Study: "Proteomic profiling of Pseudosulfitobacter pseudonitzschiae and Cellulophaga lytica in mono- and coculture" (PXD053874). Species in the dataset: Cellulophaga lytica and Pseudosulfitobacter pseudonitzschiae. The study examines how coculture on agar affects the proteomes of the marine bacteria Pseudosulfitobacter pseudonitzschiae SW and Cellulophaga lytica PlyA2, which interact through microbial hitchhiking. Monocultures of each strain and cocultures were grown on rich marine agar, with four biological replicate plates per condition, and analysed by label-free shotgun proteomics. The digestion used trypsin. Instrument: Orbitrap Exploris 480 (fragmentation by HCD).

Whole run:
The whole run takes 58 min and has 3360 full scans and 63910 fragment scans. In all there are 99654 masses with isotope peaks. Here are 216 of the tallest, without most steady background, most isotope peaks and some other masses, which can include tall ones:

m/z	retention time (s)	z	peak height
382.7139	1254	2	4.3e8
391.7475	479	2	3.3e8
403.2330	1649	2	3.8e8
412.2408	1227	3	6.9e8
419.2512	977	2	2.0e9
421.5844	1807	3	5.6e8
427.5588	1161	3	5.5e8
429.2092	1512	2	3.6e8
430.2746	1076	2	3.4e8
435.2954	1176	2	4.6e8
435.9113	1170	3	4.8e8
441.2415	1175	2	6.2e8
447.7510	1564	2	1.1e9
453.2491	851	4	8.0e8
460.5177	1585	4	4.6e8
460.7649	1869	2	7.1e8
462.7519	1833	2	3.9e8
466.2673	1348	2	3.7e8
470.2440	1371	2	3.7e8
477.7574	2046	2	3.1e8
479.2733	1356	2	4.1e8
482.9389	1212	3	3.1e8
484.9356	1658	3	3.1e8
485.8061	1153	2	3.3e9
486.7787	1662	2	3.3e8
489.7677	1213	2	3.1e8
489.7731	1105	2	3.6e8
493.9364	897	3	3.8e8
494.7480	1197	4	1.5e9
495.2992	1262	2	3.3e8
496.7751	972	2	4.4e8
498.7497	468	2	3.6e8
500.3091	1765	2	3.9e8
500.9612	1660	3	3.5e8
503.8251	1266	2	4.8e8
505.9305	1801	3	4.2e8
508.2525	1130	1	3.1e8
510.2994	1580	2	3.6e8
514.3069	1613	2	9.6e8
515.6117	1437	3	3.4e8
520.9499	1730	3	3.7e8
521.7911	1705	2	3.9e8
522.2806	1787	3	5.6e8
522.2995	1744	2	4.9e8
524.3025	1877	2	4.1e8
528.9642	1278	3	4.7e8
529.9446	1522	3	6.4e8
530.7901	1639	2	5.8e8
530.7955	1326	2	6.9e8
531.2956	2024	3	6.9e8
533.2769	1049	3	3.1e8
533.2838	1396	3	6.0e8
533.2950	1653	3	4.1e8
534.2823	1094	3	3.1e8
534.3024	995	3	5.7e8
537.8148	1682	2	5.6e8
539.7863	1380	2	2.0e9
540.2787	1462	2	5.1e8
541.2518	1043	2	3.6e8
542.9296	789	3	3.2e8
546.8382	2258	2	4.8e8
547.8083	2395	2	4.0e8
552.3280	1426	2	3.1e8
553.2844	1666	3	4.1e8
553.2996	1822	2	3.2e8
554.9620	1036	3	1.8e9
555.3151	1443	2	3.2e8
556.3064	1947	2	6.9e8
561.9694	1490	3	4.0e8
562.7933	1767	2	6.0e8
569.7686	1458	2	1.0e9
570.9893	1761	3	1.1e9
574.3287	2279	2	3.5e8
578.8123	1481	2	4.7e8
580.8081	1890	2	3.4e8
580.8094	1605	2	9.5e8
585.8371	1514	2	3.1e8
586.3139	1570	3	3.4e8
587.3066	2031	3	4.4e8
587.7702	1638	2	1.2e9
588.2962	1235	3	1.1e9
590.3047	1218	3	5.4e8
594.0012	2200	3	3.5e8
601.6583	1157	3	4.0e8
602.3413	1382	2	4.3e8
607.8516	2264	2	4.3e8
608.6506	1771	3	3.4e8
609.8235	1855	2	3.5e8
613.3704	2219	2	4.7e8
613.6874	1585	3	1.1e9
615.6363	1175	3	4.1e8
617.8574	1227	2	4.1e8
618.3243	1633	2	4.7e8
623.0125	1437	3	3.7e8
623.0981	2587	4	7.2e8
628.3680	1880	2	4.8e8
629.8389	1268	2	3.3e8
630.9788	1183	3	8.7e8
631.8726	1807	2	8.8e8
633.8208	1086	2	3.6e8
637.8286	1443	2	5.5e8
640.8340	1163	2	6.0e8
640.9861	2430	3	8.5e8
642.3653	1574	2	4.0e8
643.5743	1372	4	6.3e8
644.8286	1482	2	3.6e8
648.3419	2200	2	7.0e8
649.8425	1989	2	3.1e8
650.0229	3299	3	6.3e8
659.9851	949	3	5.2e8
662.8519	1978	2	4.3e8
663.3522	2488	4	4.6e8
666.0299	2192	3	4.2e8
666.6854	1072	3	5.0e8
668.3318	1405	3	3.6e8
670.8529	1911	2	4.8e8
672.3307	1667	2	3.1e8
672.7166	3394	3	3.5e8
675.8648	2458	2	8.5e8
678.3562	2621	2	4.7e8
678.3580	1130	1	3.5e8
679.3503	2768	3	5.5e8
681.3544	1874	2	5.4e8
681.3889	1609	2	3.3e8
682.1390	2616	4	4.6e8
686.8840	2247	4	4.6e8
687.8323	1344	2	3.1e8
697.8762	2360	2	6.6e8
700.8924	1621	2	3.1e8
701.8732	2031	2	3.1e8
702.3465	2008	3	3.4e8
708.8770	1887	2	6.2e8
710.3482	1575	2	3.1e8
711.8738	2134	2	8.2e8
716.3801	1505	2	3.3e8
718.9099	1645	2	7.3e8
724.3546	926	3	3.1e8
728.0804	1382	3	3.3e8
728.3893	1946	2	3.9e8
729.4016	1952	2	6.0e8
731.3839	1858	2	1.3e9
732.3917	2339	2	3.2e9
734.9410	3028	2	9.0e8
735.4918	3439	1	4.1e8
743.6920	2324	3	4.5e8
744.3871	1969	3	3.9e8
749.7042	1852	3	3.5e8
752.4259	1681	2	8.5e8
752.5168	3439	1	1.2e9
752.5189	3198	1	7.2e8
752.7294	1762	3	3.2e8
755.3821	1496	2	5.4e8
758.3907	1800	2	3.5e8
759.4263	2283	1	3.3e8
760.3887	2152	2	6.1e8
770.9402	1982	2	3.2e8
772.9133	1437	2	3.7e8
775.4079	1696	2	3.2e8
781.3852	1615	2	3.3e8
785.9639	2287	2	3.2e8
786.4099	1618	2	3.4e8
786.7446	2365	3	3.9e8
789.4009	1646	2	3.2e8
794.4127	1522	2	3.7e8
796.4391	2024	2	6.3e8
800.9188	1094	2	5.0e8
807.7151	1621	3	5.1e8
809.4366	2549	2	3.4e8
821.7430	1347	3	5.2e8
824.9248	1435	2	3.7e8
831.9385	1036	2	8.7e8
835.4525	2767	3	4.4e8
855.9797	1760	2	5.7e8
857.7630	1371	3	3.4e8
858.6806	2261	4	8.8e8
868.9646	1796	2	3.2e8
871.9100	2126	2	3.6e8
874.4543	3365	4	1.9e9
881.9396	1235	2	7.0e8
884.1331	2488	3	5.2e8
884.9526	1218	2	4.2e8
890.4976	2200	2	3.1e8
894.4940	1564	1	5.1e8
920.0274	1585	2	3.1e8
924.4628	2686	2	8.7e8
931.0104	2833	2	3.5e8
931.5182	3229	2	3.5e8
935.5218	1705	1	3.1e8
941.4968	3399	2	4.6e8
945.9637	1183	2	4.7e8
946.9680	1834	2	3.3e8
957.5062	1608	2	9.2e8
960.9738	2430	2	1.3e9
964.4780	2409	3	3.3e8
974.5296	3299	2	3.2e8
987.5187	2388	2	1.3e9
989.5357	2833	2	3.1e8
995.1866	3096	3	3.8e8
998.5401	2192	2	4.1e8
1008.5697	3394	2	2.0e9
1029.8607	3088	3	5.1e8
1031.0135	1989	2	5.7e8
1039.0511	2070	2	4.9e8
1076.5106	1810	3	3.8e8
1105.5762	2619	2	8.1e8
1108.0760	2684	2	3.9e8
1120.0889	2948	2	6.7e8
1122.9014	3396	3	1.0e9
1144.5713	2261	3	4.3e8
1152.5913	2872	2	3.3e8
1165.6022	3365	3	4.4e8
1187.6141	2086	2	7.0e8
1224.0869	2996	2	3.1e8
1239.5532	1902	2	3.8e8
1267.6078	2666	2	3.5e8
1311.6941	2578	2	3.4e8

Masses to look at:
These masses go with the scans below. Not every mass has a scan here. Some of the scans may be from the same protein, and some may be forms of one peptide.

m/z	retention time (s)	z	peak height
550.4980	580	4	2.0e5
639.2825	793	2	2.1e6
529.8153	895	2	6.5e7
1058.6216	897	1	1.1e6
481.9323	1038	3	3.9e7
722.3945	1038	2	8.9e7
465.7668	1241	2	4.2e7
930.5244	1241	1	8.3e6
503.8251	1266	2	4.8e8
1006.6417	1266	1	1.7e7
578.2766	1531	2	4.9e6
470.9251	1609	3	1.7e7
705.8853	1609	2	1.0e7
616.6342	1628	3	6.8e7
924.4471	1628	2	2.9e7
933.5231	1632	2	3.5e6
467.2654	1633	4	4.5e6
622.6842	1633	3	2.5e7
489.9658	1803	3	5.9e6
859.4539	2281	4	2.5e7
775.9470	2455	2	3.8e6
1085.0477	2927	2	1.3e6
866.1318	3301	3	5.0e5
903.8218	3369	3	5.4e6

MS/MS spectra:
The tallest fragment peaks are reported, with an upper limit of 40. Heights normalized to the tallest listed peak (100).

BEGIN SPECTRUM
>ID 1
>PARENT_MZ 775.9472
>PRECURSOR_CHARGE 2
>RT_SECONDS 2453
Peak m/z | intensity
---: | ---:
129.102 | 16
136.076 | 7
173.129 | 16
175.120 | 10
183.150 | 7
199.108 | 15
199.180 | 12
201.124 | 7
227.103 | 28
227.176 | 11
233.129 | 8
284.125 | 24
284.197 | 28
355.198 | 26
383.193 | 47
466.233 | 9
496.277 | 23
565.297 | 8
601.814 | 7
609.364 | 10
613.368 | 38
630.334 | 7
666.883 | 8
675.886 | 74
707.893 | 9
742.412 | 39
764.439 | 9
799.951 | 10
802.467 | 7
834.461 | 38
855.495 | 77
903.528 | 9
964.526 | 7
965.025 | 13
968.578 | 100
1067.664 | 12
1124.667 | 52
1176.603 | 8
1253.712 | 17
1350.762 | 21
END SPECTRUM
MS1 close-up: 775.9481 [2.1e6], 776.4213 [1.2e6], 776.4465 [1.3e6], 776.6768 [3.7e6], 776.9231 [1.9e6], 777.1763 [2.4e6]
Fragment ions:
175.120: y_1+
613.368: y_5+
742.412: y_6+
855.495: y_7+
968.578: y_8+
1124.667: y_10+
1253.712: y_11+
1350.762: y_12+
675.886: y_12++
201.124: b_2+
666.883: y_12-H2O++
466.233: b_5-H2O+
565.297: b_6-H2O+
173.129: a_2+
199.108: internal PE-CO
199.180: internal II-CO
227.103: internal PE
227.176: internal II
284.125: internal PEG
383.193: internal PEGV
496.277: internal PEGVI
609.364: internal PEGVII
Best hit: SLPEGVIIEPLLDR (confident)

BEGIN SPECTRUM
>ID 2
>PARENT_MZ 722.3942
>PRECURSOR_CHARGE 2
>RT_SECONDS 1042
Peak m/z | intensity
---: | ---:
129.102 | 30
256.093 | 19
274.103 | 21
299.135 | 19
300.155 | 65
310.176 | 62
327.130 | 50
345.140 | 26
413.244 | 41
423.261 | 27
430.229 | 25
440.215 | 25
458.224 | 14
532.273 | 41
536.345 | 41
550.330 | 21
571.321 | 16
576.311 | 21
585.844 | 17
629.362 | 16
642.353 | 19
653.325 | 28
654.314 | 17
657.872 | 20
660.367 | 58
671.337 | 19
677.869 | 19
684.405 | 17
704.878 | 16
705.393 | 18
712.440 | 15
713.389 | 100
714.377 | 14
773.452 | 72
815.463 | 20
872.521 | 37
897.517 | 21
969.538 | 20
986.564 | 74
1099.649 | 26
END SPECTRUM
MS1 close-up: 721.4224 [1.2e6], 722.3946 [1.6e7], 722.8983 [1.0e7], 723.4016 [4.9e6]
Fragment ions:
532.273: y_5+
660.367: y_6+
773.452: y_7+
872.521: y_8+
986.564: y_9+
1099.649: y_10+
550.330: y_10++
585.844: y_11++
629.362: y_12++
657.872: y_13++
274.103: b_3+
345.140: b_4+
458.224: b_5+
671.337: b_7+
642.353: b_12++
677.869: b_13++
969.538: y_9-NH3+
256.093: b_3-H2O+
327.130: b_4-H2O+
440.215: b_5-H2O+
653.325: b_7-H2O+
654.314: b_7-NH3+
430.229: a_5+
713.389: prec-H2O++
Best hit: EGSALNVIKKENAA (confident)

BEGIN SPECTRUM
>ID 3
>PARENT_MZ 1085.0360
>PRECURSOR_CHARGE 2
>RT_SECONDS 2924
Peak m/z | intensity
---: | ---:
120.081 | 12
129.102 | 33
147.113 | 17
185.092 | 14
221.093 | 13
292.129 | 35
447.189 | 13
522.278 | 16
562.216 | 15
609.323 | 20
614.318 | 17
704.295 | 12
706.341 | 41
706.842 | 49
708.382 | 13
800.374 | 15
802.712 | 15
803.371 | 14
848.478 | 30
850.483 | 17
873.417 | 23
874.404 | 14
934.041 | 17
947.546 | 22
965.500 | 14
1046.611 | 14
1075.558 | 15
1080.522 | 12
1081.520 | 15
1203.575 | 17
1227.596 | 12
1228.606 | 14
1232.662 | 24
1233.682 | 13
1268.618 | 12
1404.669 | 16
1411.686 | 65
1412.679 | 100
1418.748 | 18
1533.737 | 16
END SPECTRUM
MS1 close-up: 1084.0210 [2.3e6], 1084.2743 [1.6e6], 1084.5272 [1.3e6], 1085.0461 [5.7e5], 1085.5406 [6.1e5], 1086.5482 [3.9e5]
Fragment ions:
147.113: y_1+
522.278: y_4+
848.478: y_8+
947.546: y_9+
1046.611: y_10+
1232.662: y_12+
1418.748: y_14+
1533.737: y_15+
221.093: b_2+
292.129: b_3+
129.102: y_1-H2O+
873.417: y_17-H2O++
965.500: y_19-H2O++
Best hit: YGALTQ(deam)DGEGEVVGGLVMMLK picked at isotope +1 (likely); or YGALTQDGEGEVVGGLVMMLK picked at isotope +2 (unlikely)

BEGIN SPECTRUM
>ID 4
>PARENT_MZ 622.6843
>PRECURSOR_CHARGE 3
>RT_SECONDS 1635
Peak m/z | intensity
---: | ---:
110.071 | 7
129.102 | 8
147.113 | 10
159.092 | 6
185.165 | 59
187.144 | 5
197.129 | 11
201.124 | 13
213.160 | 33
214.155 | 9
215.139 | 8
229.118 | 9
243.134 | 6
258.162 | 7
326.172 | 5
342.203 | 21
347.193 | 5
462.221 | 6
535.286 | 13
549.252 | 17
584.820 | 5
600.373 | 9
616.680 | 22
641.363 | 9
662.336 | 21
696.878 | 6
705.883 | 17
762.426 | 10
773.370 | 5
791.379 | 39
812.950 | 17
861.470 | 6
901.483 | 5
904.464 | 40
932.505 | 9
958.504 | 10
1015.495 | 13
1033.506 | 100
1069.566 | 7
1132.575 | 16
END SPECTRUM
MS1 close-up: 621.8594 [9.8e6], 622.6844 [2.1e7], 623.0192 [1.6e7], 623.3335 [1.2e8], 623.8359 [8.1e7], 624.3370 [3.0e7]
Fragment ions:
147.113: y_1+
861.470: y_8+
932.505: y_9+
1069.566: y_10+
535.286: y_10++
584.820: y_11++
641.363: y_12++
705.883: y_13++
762.426: y_14++
812.950: y_15++
696.878: b_13++
129.102: y_1-H2O+
326.172: b_3-NH3+
214.155: a_2+
616.680: prec-H2O+++
110.071: imm(H)
Best hit: QLTLELVHADGSKDVIK (confident)
Probable second peptide in the scan: IVEIELSDAEK [z=2] - b_2+ 213.160, b_3+ 342.203, y_3+ 347.193, y_4+ 462.221, y_5+ 549.252, y_6+ 662.336, y_7+ 791.379, y_8+ 904.464, y_9+ 1033.506, y_10+ 1132.575

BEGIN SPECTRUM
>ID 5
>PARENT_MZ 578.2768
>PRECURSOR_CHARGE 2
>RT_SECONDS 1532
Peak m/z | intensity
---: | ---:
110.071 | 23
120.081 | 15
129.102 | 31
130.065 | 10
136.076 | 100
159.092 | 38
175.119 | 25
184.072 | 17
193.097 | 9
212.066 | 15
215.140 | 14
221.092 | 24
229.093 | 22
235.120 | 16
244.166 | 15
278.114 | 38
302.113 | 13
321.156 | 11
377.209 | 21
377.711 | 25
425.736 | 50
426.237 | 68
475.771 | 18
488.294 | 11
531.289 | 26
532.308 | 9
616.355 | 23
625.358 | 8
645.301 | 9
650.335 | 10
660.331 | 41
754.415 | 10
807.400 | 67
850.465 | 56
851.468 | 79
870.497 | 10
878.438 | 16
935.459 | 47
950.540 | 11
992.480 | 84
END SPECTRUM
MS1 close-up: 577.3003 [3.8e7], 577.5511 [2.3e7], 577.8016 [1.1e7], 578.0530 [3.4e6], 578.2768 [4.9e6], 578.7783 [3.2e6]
Fragment ions:
175.119: y_1+
531.289: y_4+
660.331: y_5+
807.400: y_6+
878.438: y_7+
935.459: y_8+
992.480: y_9+
221.092: b_2+
278.114: b_3+
193.097: a_2+
120.081: imm(F)
136.076: imm(Y)
Best hit: YGGAFENLER (confident)

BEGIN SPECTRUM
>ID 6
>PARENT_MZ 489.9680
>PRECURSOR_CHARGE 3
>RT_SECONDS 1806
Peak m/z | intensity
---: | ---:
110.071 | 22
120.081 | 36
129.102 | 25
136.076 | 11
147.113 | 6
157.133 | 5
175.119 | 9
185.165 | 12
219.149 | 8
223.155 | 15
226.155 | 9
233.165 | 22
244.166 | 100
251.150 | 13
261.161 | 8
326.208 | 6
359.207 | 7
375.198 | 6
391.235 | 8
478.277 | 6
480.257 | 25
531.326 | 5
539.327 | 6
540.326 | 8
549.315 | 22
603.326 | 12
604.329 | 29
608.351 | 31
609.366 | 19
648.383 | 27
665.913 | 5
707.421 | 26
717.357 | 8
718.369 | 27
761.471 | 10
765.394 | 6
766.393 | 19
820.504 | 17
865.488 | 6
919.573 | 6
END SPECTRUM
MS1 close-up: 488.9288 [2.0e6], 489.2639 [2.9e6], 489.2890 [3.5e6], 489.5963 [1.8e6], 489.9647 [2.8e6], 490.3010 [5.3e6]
Fragment ions:
175.119: y_1+
480.257: y_4+
608.351: y_5+
707.421: y_6+
820.504: y_7+
919.573: y_8+
531.326: y_10++
609.366: y_12++
665.913: y_13++
251.150: b_2+
478.277: b_5+
549.315: b_6+
648.383: b_7+
761.471: b_8+
223.155: a_2+
110.071: imm(H)
120.081: imm(F)
Best hit: HLGVAAVIVKSFAR (confident)

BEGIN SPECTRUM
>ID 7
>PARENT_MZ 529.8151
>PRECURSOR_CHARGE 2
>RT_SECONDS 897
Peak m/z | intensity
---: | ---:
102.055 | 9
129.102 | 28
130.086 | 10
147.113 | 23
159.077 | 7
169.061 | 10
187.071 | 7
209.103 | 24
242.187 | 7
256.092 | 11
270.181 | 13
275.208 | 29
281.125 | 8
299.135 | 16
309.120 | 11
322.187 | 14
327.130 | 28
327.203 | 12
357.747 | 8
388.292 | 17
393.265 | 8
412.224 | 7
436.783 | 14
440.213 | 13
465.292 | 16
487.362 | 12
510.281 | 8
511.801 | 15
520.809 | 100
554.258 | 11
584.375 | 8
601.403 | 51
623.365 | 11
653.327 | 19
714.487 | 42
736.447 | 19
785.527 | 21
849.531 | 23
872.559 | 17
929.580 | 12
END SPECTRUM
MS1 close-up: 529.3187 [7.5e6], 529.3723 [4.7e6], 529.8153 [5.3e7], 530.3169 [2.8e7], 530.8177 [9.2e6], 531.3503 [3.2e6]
Compared with scan 2, the neutral mass is about 385.16 Da lighter. Shifted by that mass: scan 2's y_5+ to 147.113 (y_1+ here), y_6+ to 275.208 (y_2+ here), y_7+ to 388.292 (y_3+ here), y_8+ to 487.362 (y_4+ here), y_9+ to 601.403 (y_5+ here).
Fragment ions:
147.113: y_1+
275.208: y_2+
388.292: y_3+
487.362: y_4+
601.403: y_5+
714.487: y_6+
357.747: y_6++
785.527: y_7+
393.265: y_7++
872.559: y_8+
436.783: y_8++
929.580: y_9+
465.292: y_9++
187.071: b_2+
129.102: y_1-H2O+
130.086: y_1-NH3+
584.375: y_5-NH3+
169.061: b_2-H2O+
256.092: b_3-H2O+
327.130: b_4-H2O+
440.213: b_5-H2O+
554.258: b_6-H2O+
653.327: b_7-H2O+
102.055: a_1+
159.077: a_2+
520.809: prec-H2O++
242.187: internal IK
327.203: internal LNV
Best hit: EGSALNVIKK (confident)

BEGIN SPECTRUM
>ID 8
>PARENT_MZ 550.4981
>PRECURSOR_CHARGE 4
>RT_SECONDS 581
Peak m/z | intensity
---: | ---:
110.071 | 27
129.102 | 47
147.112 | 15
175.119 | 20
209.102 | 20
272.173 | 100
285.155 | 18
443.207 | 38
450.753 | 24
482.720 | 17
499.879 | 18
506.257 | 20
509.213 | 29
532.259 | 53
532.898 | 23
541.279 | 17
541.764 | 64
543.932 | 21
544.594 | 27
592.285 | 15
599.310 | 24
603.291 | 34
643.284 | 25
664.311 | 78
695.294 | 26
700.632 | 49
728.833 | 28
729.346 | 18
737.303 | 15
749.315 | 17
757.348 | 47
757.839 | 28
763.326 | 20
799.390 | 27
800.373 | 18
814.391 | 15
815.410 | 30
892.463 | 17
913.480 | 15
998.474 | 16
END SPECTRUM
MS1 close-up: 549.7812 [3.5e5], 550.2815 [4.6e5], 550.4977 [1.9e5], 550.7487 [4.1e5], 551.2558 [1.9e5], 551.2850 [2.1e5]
Fragment ions:
175.119: y_1+
272.173: y_2+
532.259: y_4+
603.291: y_5+
592.285: y_10++
664.311: y_12++
443.207: y_12+++
728.833: y_13++
757.348: y_14++
643.284: y_17+++
482.720: y_17++++
700.632: y_19+++
763.326: b_14++
509.213: b_14+++
532.898: b_15+++
129.102: a_2+
209.102: internal HA
110.071: imm(H)
Best hit: VGDHNYGEGSSREHAAMEPR (confident)

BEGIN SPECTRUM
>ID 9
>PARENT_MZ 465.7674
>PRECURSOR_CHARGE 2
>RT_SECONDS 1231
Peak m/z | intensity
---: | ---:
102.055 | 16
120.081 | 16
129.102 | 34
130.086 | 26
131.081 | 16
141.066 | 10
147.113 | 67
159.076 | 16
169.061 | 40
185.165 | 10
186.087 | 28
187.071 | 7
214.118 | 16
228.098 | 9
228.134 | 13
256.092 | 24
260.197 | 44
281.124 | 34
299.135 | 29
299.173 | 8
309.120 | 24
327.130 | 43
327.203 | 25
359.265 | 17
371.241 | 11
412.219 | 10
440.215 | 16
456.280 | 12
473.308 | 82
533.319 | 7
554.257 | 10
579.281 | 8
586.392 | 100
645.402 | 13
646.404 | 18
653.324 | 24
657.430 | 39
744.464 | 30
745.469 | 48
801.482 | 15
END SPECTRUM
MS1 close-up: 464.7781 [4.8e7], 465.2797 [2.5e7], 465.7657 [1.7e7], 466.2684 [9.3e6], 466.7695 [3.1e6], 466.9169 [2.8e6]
Compared with scan 7, the neutral mass is about 128.10 Da lighter. Recurring here: that scan's b_2+ and y_1+. Shifted by that mass: scan 7's y_3+ to 260.197 (y_2+ here), y_4+ to 359.265 (y_3+ here), y_5+ to 473.308 (y_4+ here), y_6+ to 586.392 (y_5+ here), y_7+ to 657.430 (y_6+ here).
Fragment ions:
147.113: y_1+
260.197: y_2+
359.265: y_3+
473.308: y_4+
586.392: y_5+
657.430: y_6+
744.464: y_7+
801.482: y_8+
187.071: b_2+
129.102: y_1-H2O+
130.086: y_1-NH3+
456.280: y_4-NH3+
169.061: b_2-H2O+
256.092: b_3-H2O+
327.130: b_4-H2O+
440.215: b_5-H2O+
554.257: b_6-H2O+
653.324: b_7-H2O+
102.055: a_1+
159.076: a_2+
214.118: internal NV
228.134: internal LN
299.173: internal ALN
327.203: internal LNV
Best hit: EGSALNVIK (confident)

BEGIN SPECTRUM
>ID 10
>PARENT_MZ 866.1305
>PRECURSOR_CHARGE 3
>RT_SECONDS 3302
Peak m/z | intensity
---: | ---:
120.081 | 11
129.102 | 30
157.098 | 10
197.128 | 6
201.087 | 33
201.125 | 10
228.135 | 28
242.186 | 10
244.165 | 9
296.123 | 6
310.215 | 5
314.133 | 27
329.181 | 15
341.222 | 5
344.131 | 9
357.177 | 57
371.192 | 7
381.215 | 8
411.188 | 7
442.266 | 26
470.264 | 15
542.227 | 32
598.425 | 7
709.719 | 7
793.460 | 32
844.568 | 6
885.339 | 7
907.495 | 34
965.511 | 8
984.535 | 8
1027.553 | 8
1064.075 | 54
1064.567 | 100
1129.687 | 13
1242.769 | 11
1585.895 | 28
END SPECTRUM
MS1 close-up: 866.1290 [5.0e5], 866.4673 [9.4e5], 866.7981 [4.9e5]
Fragment ions:
244.165: y_2+
598.425: y_5+
844.568: y_7+
1129.687: y_10+
1242.769: y_11+
1585.895: y_14+
793.460: y_14++
907.495: y_16++
1064.075: y_19++
157.098: b_2+
228.135: b_3+
357.177: b_4+
470.264: b_5+
129.102: a_2+
329.181: a_4+
442.266: a_5+
201.087: internal AE
242.186: internal LK
296.123: internal PTD-H2O
314.133: internal PTD
344.131: internal DPM
411.188: internal PTDP
542.227: internal PTDPM
120.081: imm(F)
1064.567: y_19++ isotope
Best hit: GVAEIPTDPMPMDIADVFVILKPK (probable)

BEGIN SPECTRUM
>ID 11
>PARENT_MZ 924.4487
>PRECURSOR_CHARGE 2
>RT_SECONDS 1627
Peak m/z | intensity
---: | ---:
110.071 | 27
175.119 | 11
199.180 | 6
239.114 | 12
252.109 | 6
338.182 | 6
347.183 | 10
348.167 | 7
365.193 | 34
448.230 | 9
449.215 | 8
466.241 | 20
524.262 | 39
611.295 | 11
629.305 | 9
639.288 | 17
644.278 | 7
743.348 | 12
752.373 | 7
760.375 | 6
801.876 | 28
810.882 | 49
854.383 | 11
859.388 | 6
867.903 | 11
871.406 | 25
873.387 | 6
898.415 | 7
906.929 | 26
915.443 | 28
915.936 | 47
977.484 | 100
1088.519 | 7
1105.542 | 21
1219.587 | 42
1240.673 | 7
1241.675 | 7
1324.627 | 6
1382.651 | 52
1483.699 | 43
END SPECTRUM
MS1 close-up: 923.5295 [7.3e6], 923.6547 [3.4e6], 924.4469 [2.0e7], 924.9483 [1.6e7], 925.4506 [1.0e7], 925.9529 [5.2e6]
Fragment ions:
175.119: y_1+
338.182: y_2+
524.262: y_3+
639.288: y_4+
752.373: y_5+
977.484: y_7+
1105.542: y_8+
1219.587: y_9+
1382.651: y_10+
1483.699: y_11+
810.882: y_12++
867.903: y_13++
365.193: b_3+
466.241: b_4+
629.305: b_5+
743.348: b_6+
871.406: b_7+
1324.627: b_11+
1088.519: y_8-NH3+
801.876: y_12-H2O++
859.388: y_13-NH3++
347.183: b_3-H2O+
348.167: b_3-NH3+
448.230: b_4-H2O+
449.215: b_4-NH3+
611.295: b_5-H2O+
854.383: b_7-NH3+
915.443: prec-H2O++
915.936: prec-NH3++
239.114: internal HT
252.109: internal NH
110.071: imm(H)
Best hit: LNHTYNQPQIDWYR (confident)

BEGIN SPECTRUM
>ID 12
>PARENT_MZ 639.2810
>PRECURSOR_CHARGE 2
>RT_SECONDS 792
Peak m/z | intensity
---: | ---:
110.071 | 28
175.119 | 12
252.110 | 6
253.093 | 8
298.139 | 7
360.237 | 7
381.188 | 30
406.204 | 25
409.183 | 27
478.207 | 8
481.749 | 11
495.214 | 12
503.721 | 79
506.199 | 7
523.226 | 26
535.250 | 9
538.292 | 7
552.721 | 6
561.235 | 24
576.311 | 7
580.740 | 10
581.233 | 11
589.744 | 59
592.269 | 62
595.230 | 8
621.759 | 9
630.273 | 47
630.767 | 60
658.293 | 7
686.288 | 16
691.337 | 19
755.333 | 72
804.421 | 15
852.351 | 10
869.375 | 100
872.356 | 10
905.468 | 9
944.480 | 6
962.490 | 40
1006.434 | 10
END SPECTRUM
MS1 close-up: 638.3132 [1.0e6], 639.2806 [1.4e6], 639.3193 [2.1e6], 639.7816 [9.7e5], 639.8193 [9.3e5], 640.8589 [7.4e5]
Fragment ions:
175.119: y_1+
406.204: y_4+
535.250: y_5+
592.269: y_6+
755.333: y_7+
869.375: y_8+
1006.434: y_9+
503.721: y_9++
561.235: y_10++
589.744: y_11++
409.183: b_4+
523.226: b_5+
686.288: b_6+
872.356: b_8+
852.351: y_8-NH3+
552.721: y_10-NH3++
580.740: y_11-H2O++
581.233: y_11-NH3++
506.199: b_5-NH3+
381.188: a_4+
658.293: a_6+
630.273: prec-H2O++
630.767: prec-NH3++
252.110: internal HN
253.093: internal DH
110.071: imm(H)
Best hit: VGDHNYGEGSSR (confident)

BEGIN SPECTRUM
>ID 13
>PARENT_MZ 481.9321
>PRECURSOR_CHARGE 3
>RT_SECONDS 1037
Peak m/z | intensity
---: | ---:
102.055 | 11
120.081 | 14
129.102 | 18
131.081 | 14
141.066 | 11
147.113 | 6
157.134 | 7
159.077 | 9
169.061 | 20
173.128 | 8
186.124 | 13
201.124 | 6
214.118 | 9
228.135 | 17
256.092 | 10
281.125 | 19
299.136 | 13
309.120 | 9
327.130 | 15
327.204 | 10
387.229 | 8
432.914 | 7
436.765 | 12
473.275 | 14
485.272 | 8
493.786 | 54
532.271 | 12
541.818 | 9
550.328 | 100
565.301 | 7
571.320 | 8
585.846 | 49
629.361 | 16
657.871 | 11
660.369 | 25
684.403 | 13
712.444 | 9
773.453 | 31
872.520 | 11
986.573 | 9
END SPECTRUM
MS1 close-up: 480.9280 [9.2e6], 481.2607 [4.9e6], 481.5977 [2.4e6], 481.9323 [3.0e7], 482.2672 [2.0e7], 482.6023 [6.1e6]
Same neutral mass as scan 2, at another charge and at about the same time. Recurring here: that scan's y_6+, y_7+, y_8+, y_9+, y_10++, y_11++, y_12++ and y_13++.
Fragment ions:
532.271: y_5+
660.369: y_6+
773.453: y_7+
387.229: y_7++
872.520: y_8+
436.765: y_8++
986.573: y_9+
493.786: y_9++
550.328: y_10++
585.846: y_11++
629.361: y_12++
657.871: y_13++
485.272: y_9-NH3++
541.818: y_10-NH3++
169.061: b_2-H2O+
256.092: b_3-H2O+
327.130: b_4-H2O+
102.055: a_1+
159.077: a_2+
186.124: internal NV-CO
214.118: internal NV
228.135: internal LN
327.204: internal LNV
Best hit: EGSALNVIKKENAA (confident)

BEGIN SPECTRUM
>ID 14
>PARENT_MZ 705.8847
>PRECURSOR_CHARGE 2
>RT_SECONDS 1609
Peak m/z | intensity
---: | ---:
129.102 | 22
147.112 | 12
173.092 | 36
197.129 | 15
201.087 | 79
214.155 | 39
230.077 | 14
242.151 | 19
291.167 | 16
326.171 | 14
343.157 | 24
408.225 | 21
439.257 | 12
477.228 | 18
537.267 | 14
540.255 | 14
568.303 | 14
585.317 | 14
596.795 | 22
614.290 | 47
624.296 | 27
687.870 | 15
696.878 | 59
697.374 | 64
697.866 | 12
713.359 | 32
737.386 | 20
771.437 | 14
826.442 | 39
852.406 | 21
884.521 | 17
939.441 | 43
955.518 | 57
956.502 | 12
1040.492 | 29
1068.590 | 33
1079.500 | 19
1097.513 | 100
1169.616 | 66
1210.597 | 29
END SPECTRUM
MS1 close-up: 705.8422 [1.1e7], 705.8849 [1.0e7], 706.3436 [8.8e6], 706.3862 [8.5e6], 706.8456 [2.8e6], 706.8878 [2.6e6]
Against scan 4, this peptide measures about 455.28 Da lighter. The peaks in common include scan 4's y_1+. Shifted by that mass: that scan's y_9+ to 477.228 (y_5+ here), y_10+ to 614.290 (y_6+ here).
Fragment ions:
147.112: y_1+
291.167: y_3+
477.228: y_5+
614.290: y_6+
713.359: y_7+
826.442: y_8+
1169.616: y_11+
242.151: b_2+
129.102: y_1-H2O+
326.171: b_3-NH3+
439.257: b_4-NH3+
568.303: b_5-NH3+
214.155: a_2+
696.878: prec-H2O++
697.374: prec-NH3++
Best hit: QLTLELVHADGSK (confident)

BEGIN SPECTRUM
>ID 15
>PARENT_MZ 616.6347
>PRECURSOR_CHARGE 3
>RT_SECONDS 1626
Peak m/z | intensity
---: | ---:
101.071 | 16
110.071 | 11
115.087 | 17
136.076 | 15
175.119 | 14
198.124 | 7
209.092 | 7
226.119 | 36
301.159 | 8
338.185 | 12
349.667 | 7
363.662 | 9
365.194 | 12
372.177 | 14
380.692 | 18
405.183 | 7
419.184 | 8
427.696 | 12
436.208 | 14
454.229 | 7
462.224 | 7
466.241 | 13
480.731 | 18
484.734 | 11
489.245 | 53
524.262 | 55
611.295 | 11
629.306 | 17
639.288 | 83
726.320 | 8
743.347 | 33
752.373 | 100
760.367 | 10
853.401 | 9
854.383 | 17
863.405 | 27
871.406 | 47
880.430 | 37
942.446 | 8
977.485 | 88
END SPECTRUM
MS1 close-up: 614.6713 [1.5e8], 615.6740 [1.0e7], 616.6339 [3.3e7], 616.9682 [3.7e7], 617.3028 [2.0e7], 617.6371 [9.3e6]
Same neutral mass as scan 11, at another charge and at about the same time. Shared peaks include that scan's b_6+, b_7+, y_1+, y_2+, y_3+, y_4+, y_5+ and y_7+.
Fragment ions:
175.119: y_1+
338.185: y_2+
524.262: y_3+
639.288: y_4+
752.373: y_5+
880.430: y_6+
977.485: y_7+
489.245: y_7++
365.194: b_3+
466.241: b_4+
629.306: b_5+
743.347: b_6+
372.177: b_6++
871.406: b_7+
436.208: b_7++
484.734: b_8++
863.405: y_6-NH3+
480.731: y_7-NH3++
611.295: b_5-H2O+
726.320: b_6-NH3+
363.662: b_6-NH3++
853.401: b_7-H2O+
854.383: b_7-NH3+
427.696: b_7-NH3++
198.124: internal QP-CO
226.119: internal QP
454.229: internal PQID
101.071: imm(Q)
110.071: imm(H)
136.076: imm(Y)
Best hit: LNHTYNQPQIDWYR (confident)

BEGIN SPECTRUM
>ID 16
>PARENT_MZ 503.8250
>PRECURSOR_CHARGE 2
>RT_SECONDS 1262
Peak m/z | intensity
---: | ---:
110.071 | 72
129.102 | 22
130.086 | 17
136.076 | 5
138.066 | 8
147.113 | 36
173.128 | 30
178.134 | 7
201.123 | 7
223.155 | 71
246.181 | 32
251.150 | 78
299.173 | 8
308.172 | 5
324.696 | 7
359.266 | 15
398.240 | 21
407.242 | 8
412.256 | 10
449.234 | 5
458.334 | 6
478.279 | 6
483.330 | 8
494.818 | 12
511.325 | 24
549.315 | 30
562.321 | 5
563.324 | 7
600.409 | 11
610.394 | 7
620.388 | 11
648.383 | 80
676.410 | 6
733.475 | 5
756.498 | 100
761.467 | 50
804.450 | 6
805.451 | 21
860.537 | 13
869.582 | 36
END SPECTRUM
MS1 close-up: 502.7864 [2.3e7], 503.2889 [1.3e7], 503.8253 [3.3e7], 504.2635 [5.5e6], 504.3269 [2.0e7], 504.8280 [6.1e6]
Against scan 6, the neutral mass is about 461.25 Da lighter. The peaks in common include scan 6's b_2+, b_5+, b_6+, b_7+ and b_8+. Moved by the same mass: that scan's y_6+ to 246.181 (y_2+ here), y_7+ to 359.266 (y_3+ here), y_8+ to 458.334 (y_4+ here).
Fragment ions:
147.113: y_1+
246.181: y_2+
359.266: y_3+
458.334: y_4+
600.409: y_6+
756.498: y_8+
869.582: y_9+
251.150: b_2+
308.172: b_3+
407.242: b_4+
478.279: b_5+
549.315: b_6+
648.383: b_7+
324.696: b_7++
761.467: b_8+
860.537: b_9+
129.102: y_1-H2O+
130.086: y_1-NH3+
223.155: a_2+
620.388: a_7+
733.475: a_8+
494.818: prec-H2O++
299.173: internal GVAA
110.071: imm(H)
Best hit: HLGVAAVIVK (confident)

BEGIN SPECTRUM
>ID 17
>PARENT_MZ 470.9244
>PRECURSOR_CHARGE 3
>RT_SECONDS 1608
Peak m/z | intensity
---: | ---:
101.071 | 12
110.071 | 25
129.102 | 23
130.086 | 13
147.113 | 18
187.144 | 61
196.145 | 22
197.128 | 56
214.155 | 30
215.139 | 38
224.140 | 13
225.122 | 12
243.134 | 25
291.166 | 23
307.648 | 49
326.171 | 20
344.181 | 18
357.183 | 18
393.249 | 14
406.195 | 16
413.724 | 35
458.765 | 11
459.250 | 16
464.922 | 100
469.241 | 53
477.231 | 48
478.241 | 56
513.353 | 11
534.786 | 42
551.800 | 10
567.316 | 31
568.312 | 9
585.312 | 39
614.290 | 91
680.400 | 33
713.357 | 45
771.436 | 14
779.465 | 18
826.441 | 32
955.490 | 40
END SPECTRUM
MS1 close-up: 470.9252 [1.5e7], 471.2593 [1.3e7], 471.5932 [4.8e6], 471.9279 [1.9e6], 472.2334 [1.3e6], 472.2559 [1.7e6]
The same neutral mass as scan 14, at another charge and at about the same time. Shared peaks include that scan's y_1+, y_3+, y_5+, y_6+, y_7+ and y_8+.
Fragment ions:
147.113: y_1+
291.166: y_3+
406.195: y_4+
477.231: y_5+
614.290: y_6+
307.648: y_6++
713.357: y_7+
357.183: y_7++
826.441: y_8+
413.724: y_8++
955.490: y_9+
478.241: y_9++
534.786: y_10++
585.312: y_11++
129.102: y_1-H2O+
130.086: y_1-NH3+
469.241: y_9-H2O++
224.140: b_2-H2O+
225.122: b_2-NH3+
326.171: b_3-NH3+
567.316: b_5-H2O+
680.400: b_6-H2O+
779.465: b_7-H2O+
458.765: b_8-H2O++
551.800: b_10-H2O++
101.071: a_1+
214.155: a_2+
464.922: prec-H2O+++
187.144: internal LT-CO
197.128: internal LT-H2O
215.139: internal LT
243.134: internal LE
344.181: internal TLE
110.071: imm(H)
Best hit: QLTLELVHADGSK (confident)

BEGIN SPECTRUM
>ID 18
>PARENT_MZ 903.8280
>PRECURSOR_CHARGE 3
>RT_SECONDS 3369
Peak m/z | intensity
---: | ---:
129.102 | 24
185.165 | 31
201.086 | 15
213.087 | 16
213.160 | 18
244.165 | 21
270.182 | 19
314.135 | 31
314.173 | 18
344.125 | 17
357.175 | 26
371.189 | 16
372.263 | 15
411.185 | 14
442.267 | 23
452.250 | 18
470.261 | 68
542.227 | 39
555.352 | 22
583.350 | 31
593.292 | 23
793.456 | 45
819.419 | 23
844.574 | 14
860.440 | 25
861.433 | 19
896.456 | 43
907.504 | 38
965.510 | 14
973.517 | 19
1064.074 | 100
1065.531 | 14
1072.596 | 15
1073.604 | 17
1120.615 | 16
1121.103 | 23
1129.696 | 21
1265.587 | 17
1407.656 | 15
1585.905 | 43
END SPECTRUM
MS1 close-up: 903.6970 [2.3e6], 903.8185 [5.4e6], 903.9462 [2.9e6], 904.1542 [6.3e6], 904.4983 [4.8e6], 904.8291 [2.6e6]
Relative to scan 10, this peptide measures about 113.09 Da heavier. Shared peaks include scan 10's y_2+, y_7+, y_10+, y_14+, y_14++, y_16++ and y_19++. Moved by the same mass: scan 10's b_4+ to 470.261 (b_5+ here), b_5+ to 583.350 (b_6+ here).
Fragment ions:
244.165: y_2+
372.263: y_3+
844.574: y_7+
1129.696: y_10+
1585.905: y_14+
793.456: y_14++
907.504: y_16++
1064.074: y_19++
1120.615: y_20++
270.182: b_3+
470.261: b_5+
583.350: b_6+
896.456: b_9+
129.102: y_1-H2O+
452.250: b_5-H2O+
442.267: a_5+
555.352: a_6+
185.165: internal VI-CO
201.086: internal AE
213.087: internal DP
213.160: internal VI
314.135: internal PTD
314.173: internal AEI
357.175: internal GVAE
411.185: internal PTDP
542.227: internal PTDPM
Best hit: IGVAEIPTDPMPMDIADVFVILKPK (probable)

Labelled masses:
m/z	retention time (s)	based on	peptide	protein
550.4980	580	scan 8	VGDHNYGEGSSREHAAMEPR	Aconitate hydratase A (F0R9H9)
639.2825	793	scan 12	VGDHNYGEGSSR	Aconitate hydratase A (F0R9H9)
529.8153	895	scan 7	EGSALNVIKK	Aconitate hydratase A (F0R9H9)
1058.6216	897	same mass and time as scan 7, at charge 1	EGSALNVIKK	Aconitate hydratase A (F0R9H9)
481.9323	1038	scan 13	EGSALNVIKKENAA	Aconitate hydratase A (F0R9H9)
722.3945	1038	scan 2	EGSALNVIKKENAA	Aconitate hydratase A (F0R9H9)
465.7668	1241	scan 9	EGSALNVIK	Aconitate hydratase A (F0R9H9)
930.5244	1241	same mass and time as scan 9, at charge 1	EGSALNVIK	Aconitate hydratase A (F0R9H9)
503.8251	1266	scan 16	HLGVAAVIVK	Aconitate hydratase A (F0R9H9)
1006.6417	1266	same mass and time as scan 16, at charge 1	HLGVAAVIVK	Aconitate hydratase A (F0R9H9)
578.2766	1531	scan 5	YGGAFENLER	Heavy metal efflux pump, CzcA family (F0REM0)
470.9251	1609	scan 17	QLTLELVHADGSK	Aconitate hydratase A (F0R9H9)
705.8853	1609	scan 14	QLTLELVHADGSK	Aconitate hydratase A (F0R9H9)
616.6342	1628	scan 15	LNHTYNQPQIDWYR	Aconitate hydratase A (F0R9H9)
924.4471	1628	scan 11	LNHTYNQPQIDWYR	Aconitate hydratase A (F0R9H9)
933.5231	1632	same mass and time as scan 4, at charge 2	QLTLELVHADGSKDVIK	Aconitate hydratase A (F0R9H9)
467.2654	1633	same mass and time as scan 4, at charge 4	QLTLELVHADGSKDVIK	Aconitate hydratase A (F0R9H9)
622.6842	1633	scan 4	QLTLELVHADGSKDVIK	Aconitate hydratase A (F0R9H9)
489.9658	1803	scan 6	HLGVAAVIVKSFAR	Aconitate hydratase A (F0R9H9)
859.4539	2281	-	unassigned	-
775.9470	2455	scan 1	SLPEGVIIEPLLDR	Heavy metal efflux pump, CzcA family (F0REM0)
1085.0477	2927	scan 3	YGALTQ(deam)DGEGEVVGGLVMMLK picked at isotope +1 (uncertain)	Heavy metal efflux pump, CzcA family (F0REM0)
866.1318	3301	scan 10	GVAEIPTDPMPMDIADVFVILKPK	Heavy metal efflux pump, CzcA family (F0REM0)
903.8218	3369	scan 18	IGVAEIPTDPMPMDIADVFVILKPK	Heavy metal efflux pump, CzcA family (F0REM0)

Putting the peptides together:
- Scans 1, 3, 5, 10 and 18: 5 peptides of Heavy metal efflux pump, CzcA family (Celly_3218, F0REM0). These scans cover residues 276-296, 317-330, 611-635 and 861-870 of its 1444 residues.
- Scans 2, 4, 6, 7, 8, 9, 11, 12, 13, 14, 15, 16 and 17: 10 peptides of Aconitate hydratase A (Celly_0466, F0R9H9). These scans cover residues 634-667 and 711-755 of its 755 residues.